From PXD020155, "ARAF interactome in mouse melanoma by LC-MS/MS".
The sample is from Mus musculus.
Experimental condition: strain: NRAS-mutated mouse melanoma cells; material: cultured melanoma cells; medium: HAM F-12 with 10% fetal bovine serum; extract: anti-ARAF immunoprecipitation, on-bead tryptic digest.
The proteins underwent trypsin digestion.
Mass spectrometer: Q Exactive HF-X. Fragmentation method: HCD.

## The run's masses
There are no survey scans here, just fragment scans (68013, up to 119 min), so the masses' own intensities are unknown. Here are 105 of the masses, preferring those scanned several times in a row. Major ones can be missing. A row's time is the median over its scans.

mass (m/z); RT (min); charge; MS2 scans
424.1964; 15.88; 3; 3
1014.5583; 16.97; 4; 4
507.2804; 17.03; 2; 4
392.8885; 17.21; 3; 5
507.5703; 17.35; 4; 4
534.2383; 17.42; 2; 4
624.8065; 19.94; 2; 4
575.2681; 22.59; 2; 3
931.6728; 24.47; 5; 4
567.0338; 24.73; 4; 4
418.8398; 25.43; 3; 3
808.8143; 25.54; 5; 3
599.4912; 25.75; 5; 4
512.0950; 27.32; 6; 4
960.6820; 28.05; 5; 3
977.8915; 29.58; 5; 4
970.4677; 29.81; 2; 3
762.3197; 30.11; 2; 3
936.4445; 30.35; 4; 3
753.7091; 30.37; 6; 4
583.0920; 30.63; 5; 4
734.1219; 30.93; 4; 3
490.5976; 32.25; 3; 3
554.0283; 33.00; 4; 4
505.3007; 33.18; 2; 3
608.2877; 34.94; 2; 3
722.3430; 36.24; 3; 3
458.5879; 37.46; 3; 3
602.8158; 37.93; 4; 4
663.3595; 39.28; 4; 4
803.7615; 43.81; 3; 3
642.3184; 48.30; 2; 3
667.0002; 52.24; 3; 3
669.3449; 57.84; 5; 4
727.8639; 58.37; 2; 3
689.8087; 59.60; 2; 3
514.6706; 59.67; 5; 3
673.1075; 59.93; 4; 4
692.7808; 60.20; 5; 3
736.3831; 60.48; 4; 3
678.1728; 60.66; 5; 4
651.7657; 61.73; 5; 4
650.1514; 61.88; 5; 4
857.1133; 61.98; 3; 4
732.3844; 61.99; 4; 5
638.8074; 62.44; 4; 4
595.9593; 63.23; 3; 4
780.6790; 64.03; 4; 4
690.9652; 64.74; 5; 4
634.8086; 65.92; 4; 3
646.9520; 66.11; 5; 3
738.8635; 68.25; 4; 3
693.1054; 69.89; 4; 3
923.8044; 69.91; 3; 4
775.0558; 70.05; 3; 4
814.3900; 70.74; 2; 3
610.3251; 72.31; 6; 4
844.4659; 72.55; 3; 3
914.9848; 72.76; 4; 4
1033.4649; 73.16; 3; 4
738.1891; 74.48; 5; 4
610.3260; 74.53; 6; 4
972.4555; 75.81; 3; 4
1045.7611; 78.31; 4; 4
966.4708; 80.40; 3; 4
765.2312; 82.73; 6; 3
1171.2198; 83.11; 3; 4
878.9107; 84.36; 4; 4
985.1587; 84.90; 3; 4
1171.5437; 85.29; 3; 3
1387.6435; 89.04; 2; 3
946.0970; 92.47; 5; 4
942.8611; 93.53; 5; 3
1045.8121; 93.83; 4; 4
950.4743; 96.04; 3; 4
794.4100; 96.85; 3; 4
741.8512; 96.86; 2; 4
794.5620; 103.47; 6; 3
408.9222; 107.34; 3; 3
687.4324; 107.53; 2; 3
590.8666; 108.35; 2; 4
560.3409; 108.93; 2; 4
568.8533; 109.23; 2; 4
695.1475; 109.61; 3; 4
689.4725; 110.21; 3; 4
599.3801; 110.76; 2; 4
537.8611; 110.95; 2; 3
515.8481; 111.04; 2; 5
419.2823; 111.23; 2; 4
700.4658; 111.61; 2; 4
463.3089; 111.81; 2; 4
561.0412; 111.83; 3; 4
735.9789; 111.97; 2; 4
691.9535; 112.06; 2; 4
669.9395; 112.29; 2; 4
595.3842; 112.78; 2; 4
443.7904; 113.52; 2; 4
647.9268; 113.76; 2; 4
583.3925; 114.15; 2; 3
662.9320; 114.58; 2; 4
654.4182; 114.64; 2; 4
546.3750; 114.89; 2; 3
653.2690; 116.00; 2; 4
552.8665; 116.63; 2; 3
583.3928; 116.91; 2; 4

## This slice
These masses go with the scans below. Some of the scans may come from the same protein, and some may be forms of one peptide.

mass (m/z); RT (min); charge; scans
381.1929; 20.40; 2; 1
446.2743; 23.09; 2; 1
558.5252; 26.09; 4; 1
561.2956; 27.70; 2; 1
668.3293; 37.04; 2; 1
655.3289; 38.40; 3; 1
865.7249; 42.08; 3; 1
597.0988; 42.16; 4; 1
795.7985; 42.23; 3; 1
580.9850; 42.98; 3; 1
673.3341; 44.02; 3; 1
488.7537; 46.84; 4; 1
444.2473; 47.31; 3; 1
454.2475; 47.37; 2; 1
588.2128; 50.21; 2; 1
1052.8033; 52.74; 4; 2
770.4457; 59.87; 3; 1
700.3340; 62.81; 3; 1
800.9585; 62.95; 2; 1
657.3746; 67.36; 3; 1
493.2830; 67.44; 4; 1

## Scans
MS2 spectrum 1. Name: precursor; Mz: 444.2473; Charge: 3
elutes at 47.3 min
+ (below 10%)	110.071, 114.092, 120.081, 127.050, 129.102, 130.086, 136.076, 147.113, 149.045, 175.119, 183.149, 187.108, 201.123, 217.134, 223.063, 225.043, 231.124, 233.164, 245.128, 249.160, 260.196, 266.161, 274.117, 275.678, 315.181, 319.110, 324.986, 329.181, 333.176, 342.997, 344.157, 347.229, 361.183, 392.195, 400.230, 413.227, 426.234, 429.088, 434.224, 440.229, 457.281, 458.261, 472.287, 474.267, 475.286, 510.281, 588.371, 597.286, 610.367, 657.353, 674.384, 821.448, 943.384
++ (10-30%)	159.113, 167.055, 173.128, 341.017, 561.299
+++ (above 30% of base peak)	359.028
Likeliest peptide: KHPFFLSLGER
Reliability: confident, 99%
From: Cyclin-dependent kinase 16 (Cdk16, Q04735)
Ion assignments: {"immonium H": 110.071, "immonium F": 120.081, "y1": 175.119, "b2": 266.161, "b5++": 329.181, "y3-NH3": 344.157, "y3": 361.183, "y4": 474.267, "b4": 510.281, "y5": 561.299, "b5": 657.353, "y6": 674.384, "y7": 821.448}

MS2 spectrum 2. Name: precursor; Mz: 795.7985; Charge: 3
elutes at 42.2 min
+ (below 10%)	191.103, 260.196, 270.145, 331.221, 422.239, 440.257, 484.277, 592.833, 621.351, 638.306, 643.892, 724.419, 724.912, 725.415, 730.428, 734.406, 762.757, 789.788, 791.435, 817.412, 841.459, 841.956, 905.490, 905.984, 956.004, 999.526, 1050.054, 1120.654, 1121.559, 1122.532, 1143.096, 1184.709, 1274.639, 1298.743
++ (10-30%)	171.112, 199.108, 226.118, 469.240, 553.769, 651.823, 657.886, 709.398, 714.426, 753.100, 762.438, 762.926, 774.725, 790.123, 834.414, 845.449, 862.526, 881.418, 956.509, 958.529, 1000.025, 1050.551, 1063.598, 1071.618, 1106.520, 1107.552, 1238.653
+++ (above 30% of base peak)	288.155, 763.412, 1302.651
Likeliest peptide: VLHRDLKPQNLLINERGELK
Reliability: probable, 90%
From: Cyclin-dependent kinase 16 (Cdk16, Q04735) (or a close relative)
Ion assignments: {"y2": 260.196, "b10-NH3++": 592.833, "b5": 621.351, "b11++": 657.886, "b12++": 714.426, "y13++": 762.438, "parent-H2O+++": 789.788, "parent-NH3+++": 790.123, "y7": 845.449, "b7": 862.526, "y8": 958.529, "b18++": 1063.598, "y9": 1071.618, "y10": 1184.709, "y11": 1298.743}

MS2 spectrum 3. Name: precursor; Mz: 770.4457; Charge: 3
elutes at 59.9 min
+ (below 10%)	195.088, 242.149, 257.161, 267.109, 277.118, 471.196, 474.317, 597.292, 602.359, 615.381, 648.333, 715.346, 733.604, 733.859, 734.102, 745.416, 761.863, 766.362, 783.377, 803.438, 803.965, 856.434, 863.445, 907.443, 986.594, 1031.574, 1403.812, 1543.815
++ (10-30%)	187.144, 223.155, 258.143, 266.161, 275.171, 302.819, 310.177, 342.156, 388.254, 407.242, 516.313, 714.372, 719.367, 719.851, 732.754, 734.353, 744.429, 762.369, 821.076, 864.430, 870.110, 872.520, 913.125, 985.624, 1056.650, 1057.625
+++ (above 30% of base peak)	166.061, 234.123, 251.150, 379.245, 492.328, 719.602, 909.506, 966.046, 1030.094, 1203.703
Likeliest peptide: IHKLPDTTSIFALKEVQLQK
Reliability: confident, 99%
From: Cyclin-dependent kinase 16 (Cdk16, Q04735)
Ion assignments: {"a2": 223.155, "int QL": 242.149, "b2": 251.150, "y2-H2O": 257.161, "y2-NH3": 258.143, "int HK": 266.161, "y2": 275.171, "b3": 379.245, "y3": 388.254, "b4-H2O": 474.317, "b4": 492.328, "y4": 516.313, "y10++": 602.359, "y5": 615.381, "y19+++": 732.754, "y6": 744.429, "y7": 872.520, "y16++": 909.506, "y17++": 966.046, "y18++": 1030.094, "y9": 1056.650, "y10": 1203.703, "y12": 1403.812}

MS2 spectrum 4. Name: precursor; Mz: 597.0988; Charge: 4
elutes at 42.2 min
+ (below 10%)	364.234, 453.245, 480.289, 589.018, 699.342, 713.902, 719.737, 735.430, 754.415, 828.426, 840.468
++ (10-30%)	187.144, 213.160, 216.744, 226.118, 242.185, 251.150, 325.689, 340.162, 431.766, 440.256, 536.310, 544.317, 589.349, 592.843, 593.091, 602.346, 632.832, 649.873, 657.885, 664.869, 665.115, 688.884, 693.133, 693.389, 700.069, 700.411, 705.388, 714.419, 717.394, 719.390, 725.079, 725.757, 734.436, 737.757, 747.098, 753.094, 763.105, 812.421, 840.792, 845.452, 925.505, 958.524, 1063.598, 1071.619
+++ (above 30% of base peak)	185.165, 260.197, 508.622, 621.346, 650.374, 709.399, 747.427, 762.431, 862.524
The same neutral mass as scan 2, at another charge and at about the same time. Recurring here: that scan's b11++, b12++, b18++, y2, y7, y8, y9 and y13++.
Likeliest peptide: VLHRDLKPQNLLINERGELK
Reliability: confident, 99%
From: Cyclin-dependent kinase 16 (Cdk16, Q04735) (or a close relative)
Ion assignments: {"a2": 185.165, "b2": 213.160, "int PQ": 226.118, "y2-H2O": 242.185, "int LH": 251.150, "y2": 260.197, "int PQN": 340.162, "b7++": 431.766, "int PQNL": 453.245, "b8++": 480.289, "y13+++": 508.622, "y9++": 536.310, "b9++": 544.317, "y15+++": 589.018, "y15+++ 13C": 589.349, "y10++": 592.843, "b5": 621.346, "y11++": 649.873, "y11++ 13C": 650.374, "b11++": 657.885, "y12-NH3++": 705.388, "b18+++": 709.399, "y12++": 713.902, "b12++": 714.419, "b6-NH3": 717.394, "y18+++": 725.079, "b6": 734.436, "b19+++": 747.098, "b19+++ 13C": 747.427, "y13++": 762.431, "y7-NH3": 828.426, "y7": 845.452, "b7": 862.524, "y8": 958.524, "b18++": 1063.598, "y9": 1071.619}

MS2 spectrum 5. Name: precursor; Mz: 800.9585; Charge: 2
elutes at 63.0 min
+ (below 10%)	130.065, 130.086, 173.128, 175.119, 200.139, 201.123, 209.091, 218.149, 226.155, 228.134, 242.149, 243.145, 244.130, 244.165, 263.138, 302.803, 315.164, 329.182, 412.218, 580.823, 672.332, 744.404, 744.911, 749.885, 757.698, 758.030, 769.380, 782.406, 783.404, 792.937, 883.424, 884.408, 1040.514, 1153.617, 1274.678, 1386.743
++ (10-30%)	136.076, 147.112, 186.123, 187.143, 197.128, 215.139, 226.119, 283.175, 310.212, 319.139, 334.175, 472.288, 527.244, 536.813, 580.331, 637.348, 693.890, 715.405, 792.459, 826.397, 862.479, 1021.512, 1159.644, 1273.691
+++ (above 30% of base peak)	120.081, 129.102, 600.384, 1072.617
Likeliest peptide: LTLNSPIFDKPLSR
Reliability: confident, 99%
From: Cyclin-dependent kinase 16 (Cdk16, Q04735)
Ion assignments: {"immonium F": 120.081, "int LS-CO": 173.128, "y1": 175.119, "a2": 187.143, "b2-H2O": 197.128, "int LN-CO": 200.139, "int LS": 201.123, "b2": 215.139, "int KP": 226.155, "int LN": 228.134, "int DK": 244.130, "b3-H2O": 310.212, "int LNS": 315.164, "int TLN": 329.182, "int LNSP": 412.218, "y4": 472.288, "y9++": 536.813, "y10++": 580.331, "y5": 600.384, "y11++": 637.348, "y12++": 693.890, "y6": 715.405, "y7": 862.479, "y9": 1072.617, "y10": 1159.644, "y11": 1273.691}

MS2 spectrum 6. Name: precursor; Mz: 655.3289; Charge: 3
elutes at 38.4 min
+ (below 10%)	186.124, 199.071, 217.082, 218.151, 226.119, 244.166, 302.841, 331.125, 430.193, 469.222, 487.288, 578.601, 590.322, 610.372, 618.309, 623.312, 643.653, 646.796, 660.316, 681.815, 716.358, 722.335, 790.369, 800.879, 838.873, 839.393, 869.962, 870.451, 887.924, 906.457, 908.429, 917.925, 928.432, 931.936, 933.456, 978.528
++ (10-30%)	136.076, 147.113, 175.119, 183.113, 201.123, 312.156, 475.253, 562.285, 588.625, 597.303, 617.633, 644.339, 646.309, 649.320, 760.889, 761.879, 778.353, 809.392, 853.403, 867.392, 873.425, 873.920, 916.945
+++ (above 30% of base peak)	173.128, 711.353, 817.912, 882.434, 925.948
Likeliest peptide: LSENVIDRMKESSPSGSK
Reliability: confident, 99%
From: MICOS complex subunit Mic19 (Chchd3, Q9CRB9)
Ion assignments: {"y1": 147.113, "a2": 173.128, "b2-H2O": 183.113, "int SE-H2O": 199.071, "b2": 201.123, "int SE": 217.082, "b3-H2O": 312.156, "int SEN": 331.125, "int SENV": 430.193, "y5": 475.253, "y6": 562.285, "y16+++": 588.625, "y11++": 597.303, "y17+++": 617.633, "y12-NH3++": 646.309, "y7": 649.320, "y13++": 711.353, "y14++": 760.889, "y8": 778.353, "y15-NH3++": 809.392, "y15++": 817.912, "y16-H2O++": 873.425, "y16-NH3++": 873.920, "y16++": 882.434, "y9": 906.457, "y17-H2O++": 916.945, "y17++": 925.948}

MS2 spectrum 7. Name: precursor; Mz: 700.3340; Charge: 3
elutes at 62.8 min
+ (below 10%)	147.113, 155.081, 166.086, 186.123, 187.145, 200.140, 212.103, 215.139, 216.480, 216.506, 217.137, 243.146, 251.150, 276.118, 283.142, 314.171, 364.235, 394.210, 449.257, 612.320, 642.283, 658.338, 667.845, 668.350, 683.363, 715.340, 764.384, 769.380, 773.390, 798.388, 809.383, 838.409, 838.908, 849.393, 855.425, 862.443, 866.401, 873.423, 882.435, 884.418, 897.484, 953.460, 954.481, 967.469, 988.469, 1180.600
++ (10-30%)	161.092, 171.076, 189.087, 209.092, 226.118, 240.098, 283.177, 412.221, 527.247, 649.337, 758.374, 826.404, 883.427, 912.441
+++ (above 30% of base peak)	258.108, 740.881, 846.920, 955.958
Likeliest peptide: STSMPDSGRPAFRVVDTEF
Reliability: probable, 90%
From: Cyclin-dependent kinase 16 (Cdk16, Q04735)
Ion assignments: {"a2": 161.092, "y1": 166.086, "b2-H2O": 171.076, "b2": 189.087, "b3-H2O": 258.108, "b3": 276.118, "int VVD": 314.171, "y13++": 740.881, "y14++": 798.388, "y15-NH3++": 838.409, "y15-NH3++ 13C": 838.908, "y15++": 846.920, "y16++": 912.441, "y17++": 955.958, "y10": 1180.600}

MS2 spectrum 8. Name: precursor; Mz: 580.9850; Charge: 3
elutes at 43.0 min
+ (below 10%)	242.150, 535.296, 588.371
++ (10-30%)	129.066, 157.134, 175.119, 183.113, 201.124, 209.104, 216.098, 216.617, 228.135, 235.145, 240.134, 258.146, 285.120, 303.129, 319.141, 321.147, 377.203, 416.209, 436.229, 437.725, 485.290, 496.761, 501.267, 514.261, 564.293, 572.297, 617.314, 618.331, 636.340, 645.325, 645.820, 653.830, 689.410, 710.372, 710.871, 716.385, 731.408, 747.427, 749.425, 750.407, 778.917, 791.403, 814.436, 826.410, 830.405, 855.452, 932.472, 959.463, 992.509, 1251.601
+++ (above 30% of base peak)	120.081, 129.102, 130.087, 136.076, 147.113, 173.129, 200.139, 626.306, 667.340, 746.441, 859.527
Likeliest peptide: HANIVTLHDIIHTEK
Reliability: confident, 99%
From: Cyclin-dependent kinase 16 (Cdk16, Q04735)
Ion assignments: {"y1-H2O": 129.102, "y1-NH3": 130.087, "y1": 147.113, "b2": 209.104, "y2-H2O": 258.146, "y3": 377.203, "b4": 436.229, "y8++": 496.761, "b9++": 501.267, "y4": 514.261, "b5": 535.296, "b6-H2O": 618.331, "b6": 636.340, "b7-H2O": 731.408, "b7": 749.425, "y7": 855.452, "y8": 992.509}
Looks chimeric with: SSQIGTSQLLK [z=2] - b3 303.129, y5 588.371, y7 746.441, y8 859.527

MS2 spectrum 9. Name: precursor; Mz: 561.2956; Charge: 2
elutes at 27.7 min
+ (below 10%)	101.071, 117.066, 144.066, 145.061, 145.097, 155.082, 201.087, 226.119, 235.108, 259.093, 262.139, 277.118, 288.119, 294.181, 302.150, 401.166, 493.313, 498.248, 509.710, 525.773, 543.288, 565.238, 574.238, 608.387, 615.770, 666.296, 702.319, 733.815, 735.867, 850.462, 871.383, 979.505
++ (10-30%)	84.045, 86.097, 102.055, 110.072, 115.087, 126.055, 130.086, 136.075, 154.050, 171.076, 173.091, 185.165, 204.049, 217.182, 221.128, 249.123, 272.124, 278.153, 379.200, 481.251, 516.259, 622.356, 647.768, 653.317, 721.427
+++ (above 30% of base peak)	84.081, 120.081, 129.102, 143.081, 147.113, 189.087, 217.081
Likeliest peptide: AAEEVEAKFK
Reliability: confident, 99%
From: MICOS complex subunit Mic19 (Chchd3, Q9CRB9)
Ion assignments: {"immonium E-H2O": 84.045, "immonium K-NH3": 84.081, "immonium E": 102.055, "a2": 115.087, "immonium F": 120.081, "y1-H2O": 129.102, "y1-NH3": 130.086, "b2": 143.081, "y1": 147.113, "b3": 272.124, "y2": 294.181, "b4": 401.166, "y8-H2O++": 481.251, "y4": 493.313, "y9++": 525.773, "y5": 622.356, "y6": 721.427, "y7": 850.462, "y8": 979.505}
Looks chimeric with: SEATFEM(+15.99)SMHHTMK [z=3] - b2 217.081, y2 278.153, b3 288.119, y3 379.200, y4 516.259, y5 653.317

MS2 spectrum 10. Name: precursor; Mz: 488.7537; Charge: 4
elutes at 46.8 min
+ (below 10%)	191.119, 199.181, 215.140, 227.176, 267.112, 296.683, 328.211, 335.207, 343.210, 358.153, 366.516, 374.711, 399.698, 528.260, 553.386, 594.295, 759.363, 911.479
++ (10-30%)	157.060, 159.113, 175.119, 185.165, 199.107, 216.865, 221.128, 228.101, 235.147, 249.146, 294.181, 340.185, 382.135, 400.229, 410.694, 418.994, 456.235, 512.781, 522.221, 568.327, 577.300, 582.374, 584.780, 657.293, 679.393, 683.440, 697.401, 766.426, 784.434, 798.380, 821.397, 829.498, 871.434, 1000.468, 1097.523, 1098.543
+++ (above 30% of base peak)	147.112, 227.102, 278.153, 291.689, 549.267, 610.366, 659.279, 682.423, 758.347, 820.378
Likeliest peptide: SVRGPLSSAPEIVHEDMK
Reliability: confident, 99%
From: Cyclin-dependent kinase 16 (Cdk16, Q04735)
Ion assignments: {"y1": 147.112, "a2": 159.113, "int PE-CO": 199.107, "int PE": 227.102, "b5++": 249.146, "y2": 278.153, "b6-H2O++": 296.683, "int PEI": 340.185, "b3": 343.210, "y9+++": 366.516, "int HED": 382.135, "b4": 400.229, "y4": 522.221, "y9++": 549.267, "a6": 582.374, "y10++": 584.780, "b6": 610.366, "y5": 659.279, "b7-H2O": 679.393, "b7": 697.401, "y6": 758.347, "b8-H2O": 766.426, "b8": 784.434, "y7": 871.434, "y8": 1000.468, "y9": 1097.523}

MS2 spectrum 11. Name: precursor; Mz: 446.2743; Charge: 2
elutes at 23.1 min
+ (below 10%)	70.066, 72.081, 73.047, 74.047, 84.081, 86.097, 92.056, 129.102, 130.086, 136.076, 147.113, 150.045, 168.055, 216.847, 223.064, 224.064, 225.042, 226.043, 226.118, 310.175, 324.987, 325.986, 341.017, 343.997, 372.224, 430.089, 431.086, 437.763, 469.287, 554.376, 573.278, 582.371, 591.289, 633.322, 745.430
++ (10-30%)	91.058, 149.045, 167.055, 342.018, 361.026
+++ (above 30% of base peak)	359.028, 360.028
Likeliest peptide: unknown

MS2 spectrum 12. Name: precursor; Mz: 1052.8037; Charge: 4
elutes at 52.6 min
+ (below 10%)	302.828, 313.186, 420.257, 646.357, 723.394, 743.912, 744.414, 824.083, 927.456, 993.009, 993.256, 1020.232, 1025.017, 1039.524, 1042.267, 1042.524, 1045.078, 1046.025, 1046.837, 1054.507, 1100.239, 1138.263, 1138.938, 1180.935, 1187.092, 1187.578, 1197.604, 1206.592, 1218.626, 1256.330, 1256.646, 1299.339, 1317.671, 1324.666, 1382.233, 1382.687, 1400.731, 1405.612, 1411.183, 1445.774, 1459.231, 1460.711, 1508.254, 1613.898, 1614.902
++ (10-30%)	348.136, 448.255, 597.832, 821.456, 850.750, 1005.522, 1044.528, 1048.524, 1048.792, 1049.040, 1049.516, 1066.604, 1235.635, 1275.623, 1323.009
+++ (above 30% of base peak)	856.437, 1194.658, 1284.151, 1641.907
Likeliest peptide: unidentified

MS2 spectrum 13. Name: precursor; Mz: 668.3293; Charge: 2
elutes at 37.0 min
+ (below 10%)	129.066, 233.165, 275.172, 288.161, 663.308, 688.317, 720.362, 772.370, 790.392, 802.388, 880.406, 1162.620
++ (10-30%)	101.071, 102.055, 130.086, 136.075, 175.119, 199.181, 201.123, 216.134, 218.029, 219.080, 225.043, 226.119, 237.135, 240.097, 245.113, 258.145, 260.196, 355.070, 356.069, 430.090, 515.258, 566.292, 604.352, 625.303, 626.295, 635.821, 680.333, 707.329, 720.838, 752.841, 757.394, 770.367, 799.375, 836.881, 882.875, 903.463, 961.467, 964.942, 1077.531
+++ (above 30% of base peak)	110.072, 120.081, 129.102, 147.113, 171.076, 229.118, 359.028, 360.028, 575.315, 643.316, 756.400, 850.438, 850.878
Likeliest peptide: LDEQGLNYQQK
Reliability: confident, 99%
From: Signal-induced proliferation-associated 1-like protein 1 (Sipa1l1, Q8C0T5)
Ion assignments: {"immonium Q": 101.071, "immonium E": 102.055, "y1-H2O": 129.102, "y1-NH3": 130.086, "immonium Y": 136.075, "y1": 147.113, "a2": 201.123, "b2": 229.118, "y2-NH3": 258.145, "y2": 275.172, "y4": 566.292, "y5-NH3": 663.308, "y5": 680.333, "b7": 770.367, "y7": 850.438, "y8-NH3": 961.467}

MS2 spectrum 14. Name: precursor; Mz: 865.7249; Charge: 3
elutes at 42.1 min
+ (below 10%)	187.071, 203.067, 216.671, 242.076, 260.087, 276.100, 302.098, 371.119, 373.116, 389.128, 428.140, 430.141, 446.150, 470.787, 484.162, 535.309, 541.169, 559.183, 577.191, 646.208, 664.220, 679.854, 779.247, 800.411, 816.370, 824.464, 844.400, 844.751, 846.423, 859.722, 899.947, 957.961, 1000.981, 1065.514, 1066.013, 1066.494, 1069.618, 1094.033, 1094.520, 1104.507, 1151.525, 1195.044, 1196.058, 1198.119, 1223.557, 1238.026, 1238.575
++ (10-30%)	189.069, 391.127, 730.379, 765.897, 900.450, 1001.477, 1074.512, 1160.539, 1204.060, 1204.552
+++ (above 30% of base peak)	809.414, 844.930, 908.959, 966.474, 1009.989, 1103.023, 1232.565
Likeliest peptide: MGSDGESDQASATSSDEVQSPVRVR
Reliability: confident, 99%
From: Cyclin-dependent kinase 16 (Cdk16, Q04735)
Ion assignments: {"int GE": 187.071, "b2": 189.069, "int SD": 203.067, "int GSD-H2O": 242.076, "int GSD": 260.087, "b3": 276.100, "int DGE": 302.098, "b4-H2O": 373.116, "int SDGE": 389.128, "b4": 391.127, "b5-H2O": 430.141, "y8++": 470.787, "y9++": 535.309, "b6-H2O": 559.183, "b6": 577.191, "b7-H2O": 646.208, "b7": 664.220, "y12++": 679.854, "y13++": 730.379, "y14++": 765.897, "b8": 779.247, "y15-H2O++": 800.411, "y15++": 809.414, "y16++": 844.930, "parent-H2O+++": 859.722, "y17-H2O++": 899.947, "y17-NH3++": 900.450, "y17++": 908.959, "y18-NH3++": 957.961, "y18++": 966.474, "y19-H2O++": 1000.981, "y19-NH3++": 1001.477, "y19++": 1009.989, "y20-H2O++": 1065.514, "y20-H2O++ 13C": 1066.013, "y9": 1069.618, "y20++": 1074.512, "y21-NH3++": 1094.520, "y21++": 1103.023, "y22-H2O++": 1151.525, "y22++": 1160.539, "y23-H2O++": 1195.044, "y23++": 1204.060, "y23++ 13C": 1204.552, "y24-H2O++": 1223.557, "y24++": 1232.565}

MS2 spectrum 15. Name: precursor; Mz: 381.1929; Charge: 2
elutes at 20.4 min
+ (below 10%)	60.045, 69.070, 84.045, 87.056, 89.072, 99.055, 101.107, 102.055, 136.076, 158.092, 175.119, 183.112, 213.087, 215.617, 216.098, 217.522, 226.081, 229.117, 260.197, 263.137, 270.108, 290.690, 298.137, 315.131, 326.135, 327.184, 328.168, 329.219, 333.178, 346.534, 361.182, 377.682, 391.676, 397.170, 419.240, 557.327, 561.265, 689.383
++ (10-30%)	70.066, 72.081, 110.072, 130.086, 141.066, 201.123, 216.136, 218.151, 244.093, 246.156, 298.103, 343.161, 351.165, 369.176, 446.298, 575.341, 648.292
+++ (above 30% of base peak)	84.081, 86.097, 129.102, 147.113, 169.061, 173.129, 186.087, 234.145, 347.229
Likeliest peptide: ISAEDAR
Reliability: confident, 98%
From: Cyclin-dependent kinase 16 (Cdk16, Q04735)
Ion assignments: {"immonium S": 60.045, "immonium E-H2O": 84.045, "immonium L/I": 86.097, "immonium E": 102.055, "y1-NH3": 158.092, "a2": 173.129, "y1": 175.119, "b2-H2O": 183.112, "b2": 201.123, "y2": 246.156, "y3": 361.182, "y5": 561.265, "y6": 648.292}

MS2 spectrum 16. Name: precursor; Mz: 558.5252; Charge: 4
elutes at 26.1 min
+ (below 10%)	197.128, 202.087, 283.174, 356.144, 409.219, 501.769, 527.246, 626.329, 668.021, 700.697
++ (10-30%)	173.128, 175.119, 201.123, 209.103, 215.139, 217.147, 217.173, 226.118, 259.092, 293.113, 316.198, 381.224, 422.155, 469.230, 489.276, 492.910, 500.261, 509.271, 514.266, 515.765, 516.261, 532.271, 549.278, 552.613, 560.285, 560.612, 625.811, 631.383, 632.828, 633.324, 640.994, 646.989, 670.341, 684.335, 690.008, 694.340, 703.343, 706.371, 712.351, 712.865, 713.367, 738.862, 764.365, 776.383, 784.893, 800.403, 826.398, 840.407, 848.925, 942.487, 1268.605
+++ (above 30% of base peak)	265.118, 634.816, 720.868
Likeliest peptide: YEELQQTAGRHGDDLRNTK
Reliability: confident, 99%
From: Keratin, type II cytoskeletal 5 (KRT5, P13647, Homo sapiens) (or a close relative), a common contaminant
Ion assignments: {"a2": 265.118, "b2": 293.113, "y5++": 316.198, "b3": 422.155, "y11-H2O++": 625.811, "y5": 631.383, "y11++": 634.816, "y17+++": 646.989, "y12++": 670.341, "y18+++": 690.008, "y13-NH3++": 712.351, "y13++": 720.868, "y14-NH3++": 776.383, "y14++": 784.893, "y15-NH3++": 840.407, "y15++": 848.925}

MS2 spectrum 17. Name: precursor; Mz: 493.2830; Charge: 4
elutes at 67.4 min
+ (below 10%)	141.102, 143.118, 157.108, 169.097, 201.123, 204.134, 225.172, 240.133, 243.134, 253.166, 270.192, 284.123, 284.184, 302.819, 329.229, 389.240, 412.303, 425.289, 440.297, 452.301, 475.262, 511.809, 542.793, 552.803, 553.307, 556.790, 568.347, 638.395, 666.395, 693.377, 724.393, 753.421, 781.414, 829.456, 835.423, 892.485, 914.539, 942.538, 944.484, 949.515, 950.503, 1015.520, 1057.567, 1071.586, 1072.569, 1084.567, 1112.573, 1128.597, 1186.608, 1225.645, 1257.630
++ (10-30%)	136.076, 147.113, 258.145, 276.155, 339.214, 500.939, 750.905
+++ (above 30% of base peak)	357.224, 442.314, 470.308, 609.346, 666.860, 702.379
Likeliest peptide: RLSLPADIRLPEGYLEK
Reliability: confident, 99%
From: Cyclin-dependent kinase 16 (Cdk16, Q04735)
Ion assignments: {"immonium Y": 136.076, "int PA-CO": 141.102, "y1": 147.113, "int PA": 169.097, "int LS": 201.123, "int LE": 243.134, "b2-NH3": 253.166, "y2-H2O": 258.145, "b2": 270.192, "y2": 276.155, "int PAD": 284.123, "b5++": 284.184, "a3": 329.229, "b3-H2O": 339.214, "b3": 357.224, "y3": 389.240, "a4": 442.314, "b4-H2O": 452.301, "b4": 470.308, "y13+++": 500.939, "b9++": 511.809, "y9++": 552.803, "int PADIR": 553.307, "b10++": 568.347, "y10++": 609.346, "b6": 638.395, "int PADIRL": 666.395, "y11++": 666.860, "y12-H2O++": 693.377, "y12++": 702.379, "y13++": 750.905, "b7": 753.421, "y7": 835.423}

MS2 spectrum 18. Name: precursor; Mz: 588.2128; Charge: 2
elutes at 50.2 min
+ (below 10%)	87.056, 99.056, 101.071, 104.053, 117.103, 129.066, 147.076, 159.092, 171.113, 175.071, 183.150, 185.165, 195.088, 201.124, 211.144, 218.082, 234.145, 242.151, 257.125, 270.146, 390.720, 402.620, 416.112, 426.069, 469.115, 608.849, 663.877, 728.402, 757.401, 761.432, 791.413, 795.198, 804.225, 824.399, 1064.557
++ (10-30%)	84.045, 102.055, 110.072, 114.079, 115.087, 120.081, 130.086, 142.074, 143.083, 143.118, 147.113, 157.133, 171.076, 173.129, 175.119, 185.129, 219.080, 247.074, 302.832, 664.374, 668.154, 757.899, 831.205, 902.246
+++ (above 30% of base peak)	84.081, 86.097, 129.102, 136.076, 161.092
Likeliest peptide: no confident match

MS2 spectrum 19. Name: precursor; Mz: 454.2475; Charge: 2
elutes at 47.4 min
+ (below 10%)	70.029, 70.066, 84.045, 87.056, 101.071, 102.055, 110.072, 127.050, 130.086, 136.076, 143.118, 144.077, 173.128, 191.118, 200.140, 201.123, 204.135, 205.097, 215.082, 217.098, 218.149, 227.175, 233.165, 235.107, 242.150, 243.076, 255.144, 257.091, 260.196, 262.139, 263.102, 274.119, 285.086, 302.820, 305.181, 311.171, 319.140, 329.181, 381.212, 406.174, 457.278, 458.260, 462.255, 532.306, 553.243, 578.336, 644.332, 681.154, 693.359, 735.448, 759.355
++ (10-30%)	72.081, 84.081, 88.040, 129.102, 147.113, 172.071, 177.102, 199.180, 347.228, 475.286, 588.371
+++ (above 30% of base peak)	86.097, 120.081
Likeliest peptide: DFLITGGGK
Reliability: unlikely, 30%
Other contenders: something else, likely, 70%
From: Signal-induced proliferation-associated 1-like protein 1 (Sipa1l1, Q8C0T5), if the peptide is right
Ion assignments: {"immonium K-NH3": 84.081, "immonium L/I": 86.097, "a1": 88.040, "immonium F": 120.081, "y1-H2O": 129.102, "y1-NH3": 130.086, "y1": 147.113, "int GGG": 172.071, "int LI-CO": 199.180, "y2": 204.135, "int LI": 227.175, "a2": 235.107, "b2": 263.102, "int ITGG": 329.181, "y6": 532.306}

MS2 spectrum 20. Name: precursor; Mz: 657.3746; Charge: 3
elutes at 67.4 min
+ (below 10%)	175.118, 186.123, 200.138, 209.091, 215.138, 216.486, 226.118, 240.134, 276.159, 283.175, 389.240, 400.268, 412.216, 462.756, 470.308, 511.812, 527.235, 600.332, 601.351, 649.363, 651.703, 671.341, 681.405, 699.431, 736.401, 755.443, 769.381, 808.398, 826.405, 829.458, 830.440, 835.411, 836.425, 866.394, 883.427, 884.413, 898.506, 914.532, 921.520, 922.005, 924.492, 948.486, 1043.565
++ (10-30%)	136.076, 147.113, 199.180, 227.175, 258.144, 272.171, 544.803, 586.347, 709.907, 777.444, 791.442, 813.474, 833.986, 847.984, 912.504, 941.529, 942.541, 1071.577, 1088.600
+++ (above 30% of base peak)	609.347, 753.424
Same neutral mass as scan 17, at another charge and at about the same time. Shared peaks include scan 17's b4, b7, b9++, y1, y2, y3, y7 and y10++.
Likeliest peptide: RLSLPADIRLPEGYLEK
Reliability: confident, 99%
From: Cyclin-dependent kinase 16 (Cdk16, Q04735)
Ion assignments: {"immonium Y": 136.076, "y1": 147.113, "y2-H2O": 258.144, "y2": 276.159, "y3": 389.240, "b4": 470.308, "b9++": 511.812, "y10++": 609.347, "parent-NH3+++": 651.703, "b12++": 681.405, "b13++": 709.907, "b7-NH3": 736.401, "b7": 753.424, "b14++": 791.442, "y7": 835.411, "b15++": 847.984, "y16-H2O++": 898.506, "b16++": 912.504}
Looks chimeric with: LLFQNLWKPR [z=2] - y1 175.118, b2 227.175, y2 272.171, y3 400.268, y4 586.347, y5 699.431, y6 813.474, y7 941.529, y8 1088.600

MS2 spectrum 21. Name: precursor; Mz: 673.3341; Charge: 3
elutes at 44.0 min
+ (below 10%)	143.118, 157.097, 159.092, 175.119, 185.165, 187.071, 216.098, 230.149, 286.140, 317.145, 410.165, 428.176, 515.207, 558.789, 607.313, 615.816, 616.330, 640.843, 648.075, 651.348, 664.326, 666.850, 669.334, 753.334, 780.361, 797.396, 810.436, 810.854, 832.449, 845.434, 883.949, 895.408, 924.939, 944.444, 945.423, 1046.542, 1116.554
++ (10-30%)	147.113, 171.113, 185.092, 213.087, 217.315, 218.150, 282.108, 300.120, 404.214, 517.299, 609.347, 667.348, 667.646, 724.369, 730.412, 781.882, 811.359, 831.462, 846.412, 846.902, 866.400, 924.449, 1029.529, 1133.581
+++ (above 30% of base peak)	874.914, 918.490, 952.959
Likeliest peptide: LGVGEDDDFRDQGLTRPK
Reliability: confident, 99%
From: U3 small nucleolar RNA-associated protein 25 homolog (Utp25, Q8BTT6)
Ion assignments: {"a2": 143.118, "y1": 147.113, "b2": 171.113, "int VGE": 286.140, "y10++": 609.347, "y11++": 666.850, "y12++": 724.369, "y13++": 781.882, "y15-NH3++": 866.400, "y15++": 874.914, "y16++": 924.449, "y17-NH3++": 944.444, "y17++": 952.959}

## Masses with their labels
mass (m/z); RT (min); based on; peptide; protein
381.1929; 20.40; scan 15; ISAEDAR; Cdk16
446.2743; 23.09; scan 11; not assigned; -
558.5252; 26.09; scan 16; YEELQQTAGRHGDDLRNTK; KRT5 of Homo sapiens (or a close relative), a contaminant
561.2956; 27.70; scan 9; AAEEVEAKFK; Chchd3
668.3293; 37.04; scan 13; LDEQGLNYQQK; Sipa1l1
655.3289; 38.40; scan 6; LSENVIDRMKESSPSGSK; Chchd3
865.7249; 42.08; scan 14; MGSDGESDQASATSSDEVQSPVRVR; Cdk16
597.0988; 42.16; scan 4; VLHRDLKPQNLLINERGELK; Cdk16 (or a close relative)
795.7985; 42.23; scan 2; VLHRDLKPQNLLINERGELK; Cdk16 (or a close relative)
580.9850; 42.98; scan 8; HANIVTLHDIIHTEK; Cdk16
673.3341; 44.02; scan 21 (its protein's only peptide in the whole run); LGVGEDDDFRDQGLTRPK; Utp25 (rests on one peptide)
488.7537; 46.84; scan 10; SVRGPLSSAPEIVHEDMK; Cdk16
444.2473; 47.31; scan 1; KHPFFLSLGER; Cdk16
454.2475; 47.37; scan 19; DFLITGGGK (only a guess); Sipa1l1, if the peptide is right
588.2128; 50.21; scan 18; not assigned; -
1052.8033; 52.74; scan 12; not assigned; -
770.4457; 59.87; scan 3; IHKLPDTTSIFALKEVQLQK; Cdk16
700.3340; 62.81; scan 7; STSMPDSGRPAFRVVDTEF; Cdk16
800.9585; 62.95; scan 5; LTLNSPIFDKPLSR; Cdk16
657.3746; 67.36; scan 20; RLSLPADIRLPEGYLEK; Cdk16
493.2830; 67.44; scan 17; RLSLPADIRLPEGYLEK; Cdk16

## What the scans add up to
- Scans 1, 2, 3, 4, 5, 7, 8, 10, 14, 15, 17 and 20: 10 peptides of Cyclin-dependent kinase 16 (Cdk16, Q04735). These scans cover residues 58-100, 117-147, 220-234, 282-301, 435-472 and 478-496 of its 496 residues. 1 of the peptides could also come from a close relative.
- Scans 6 and 9: 2 peptides of MICOS complex subunit Mic19 (Chchd3, Q9CRB9). These scans cover residues 28-45 and 166-175 of its 227 residues.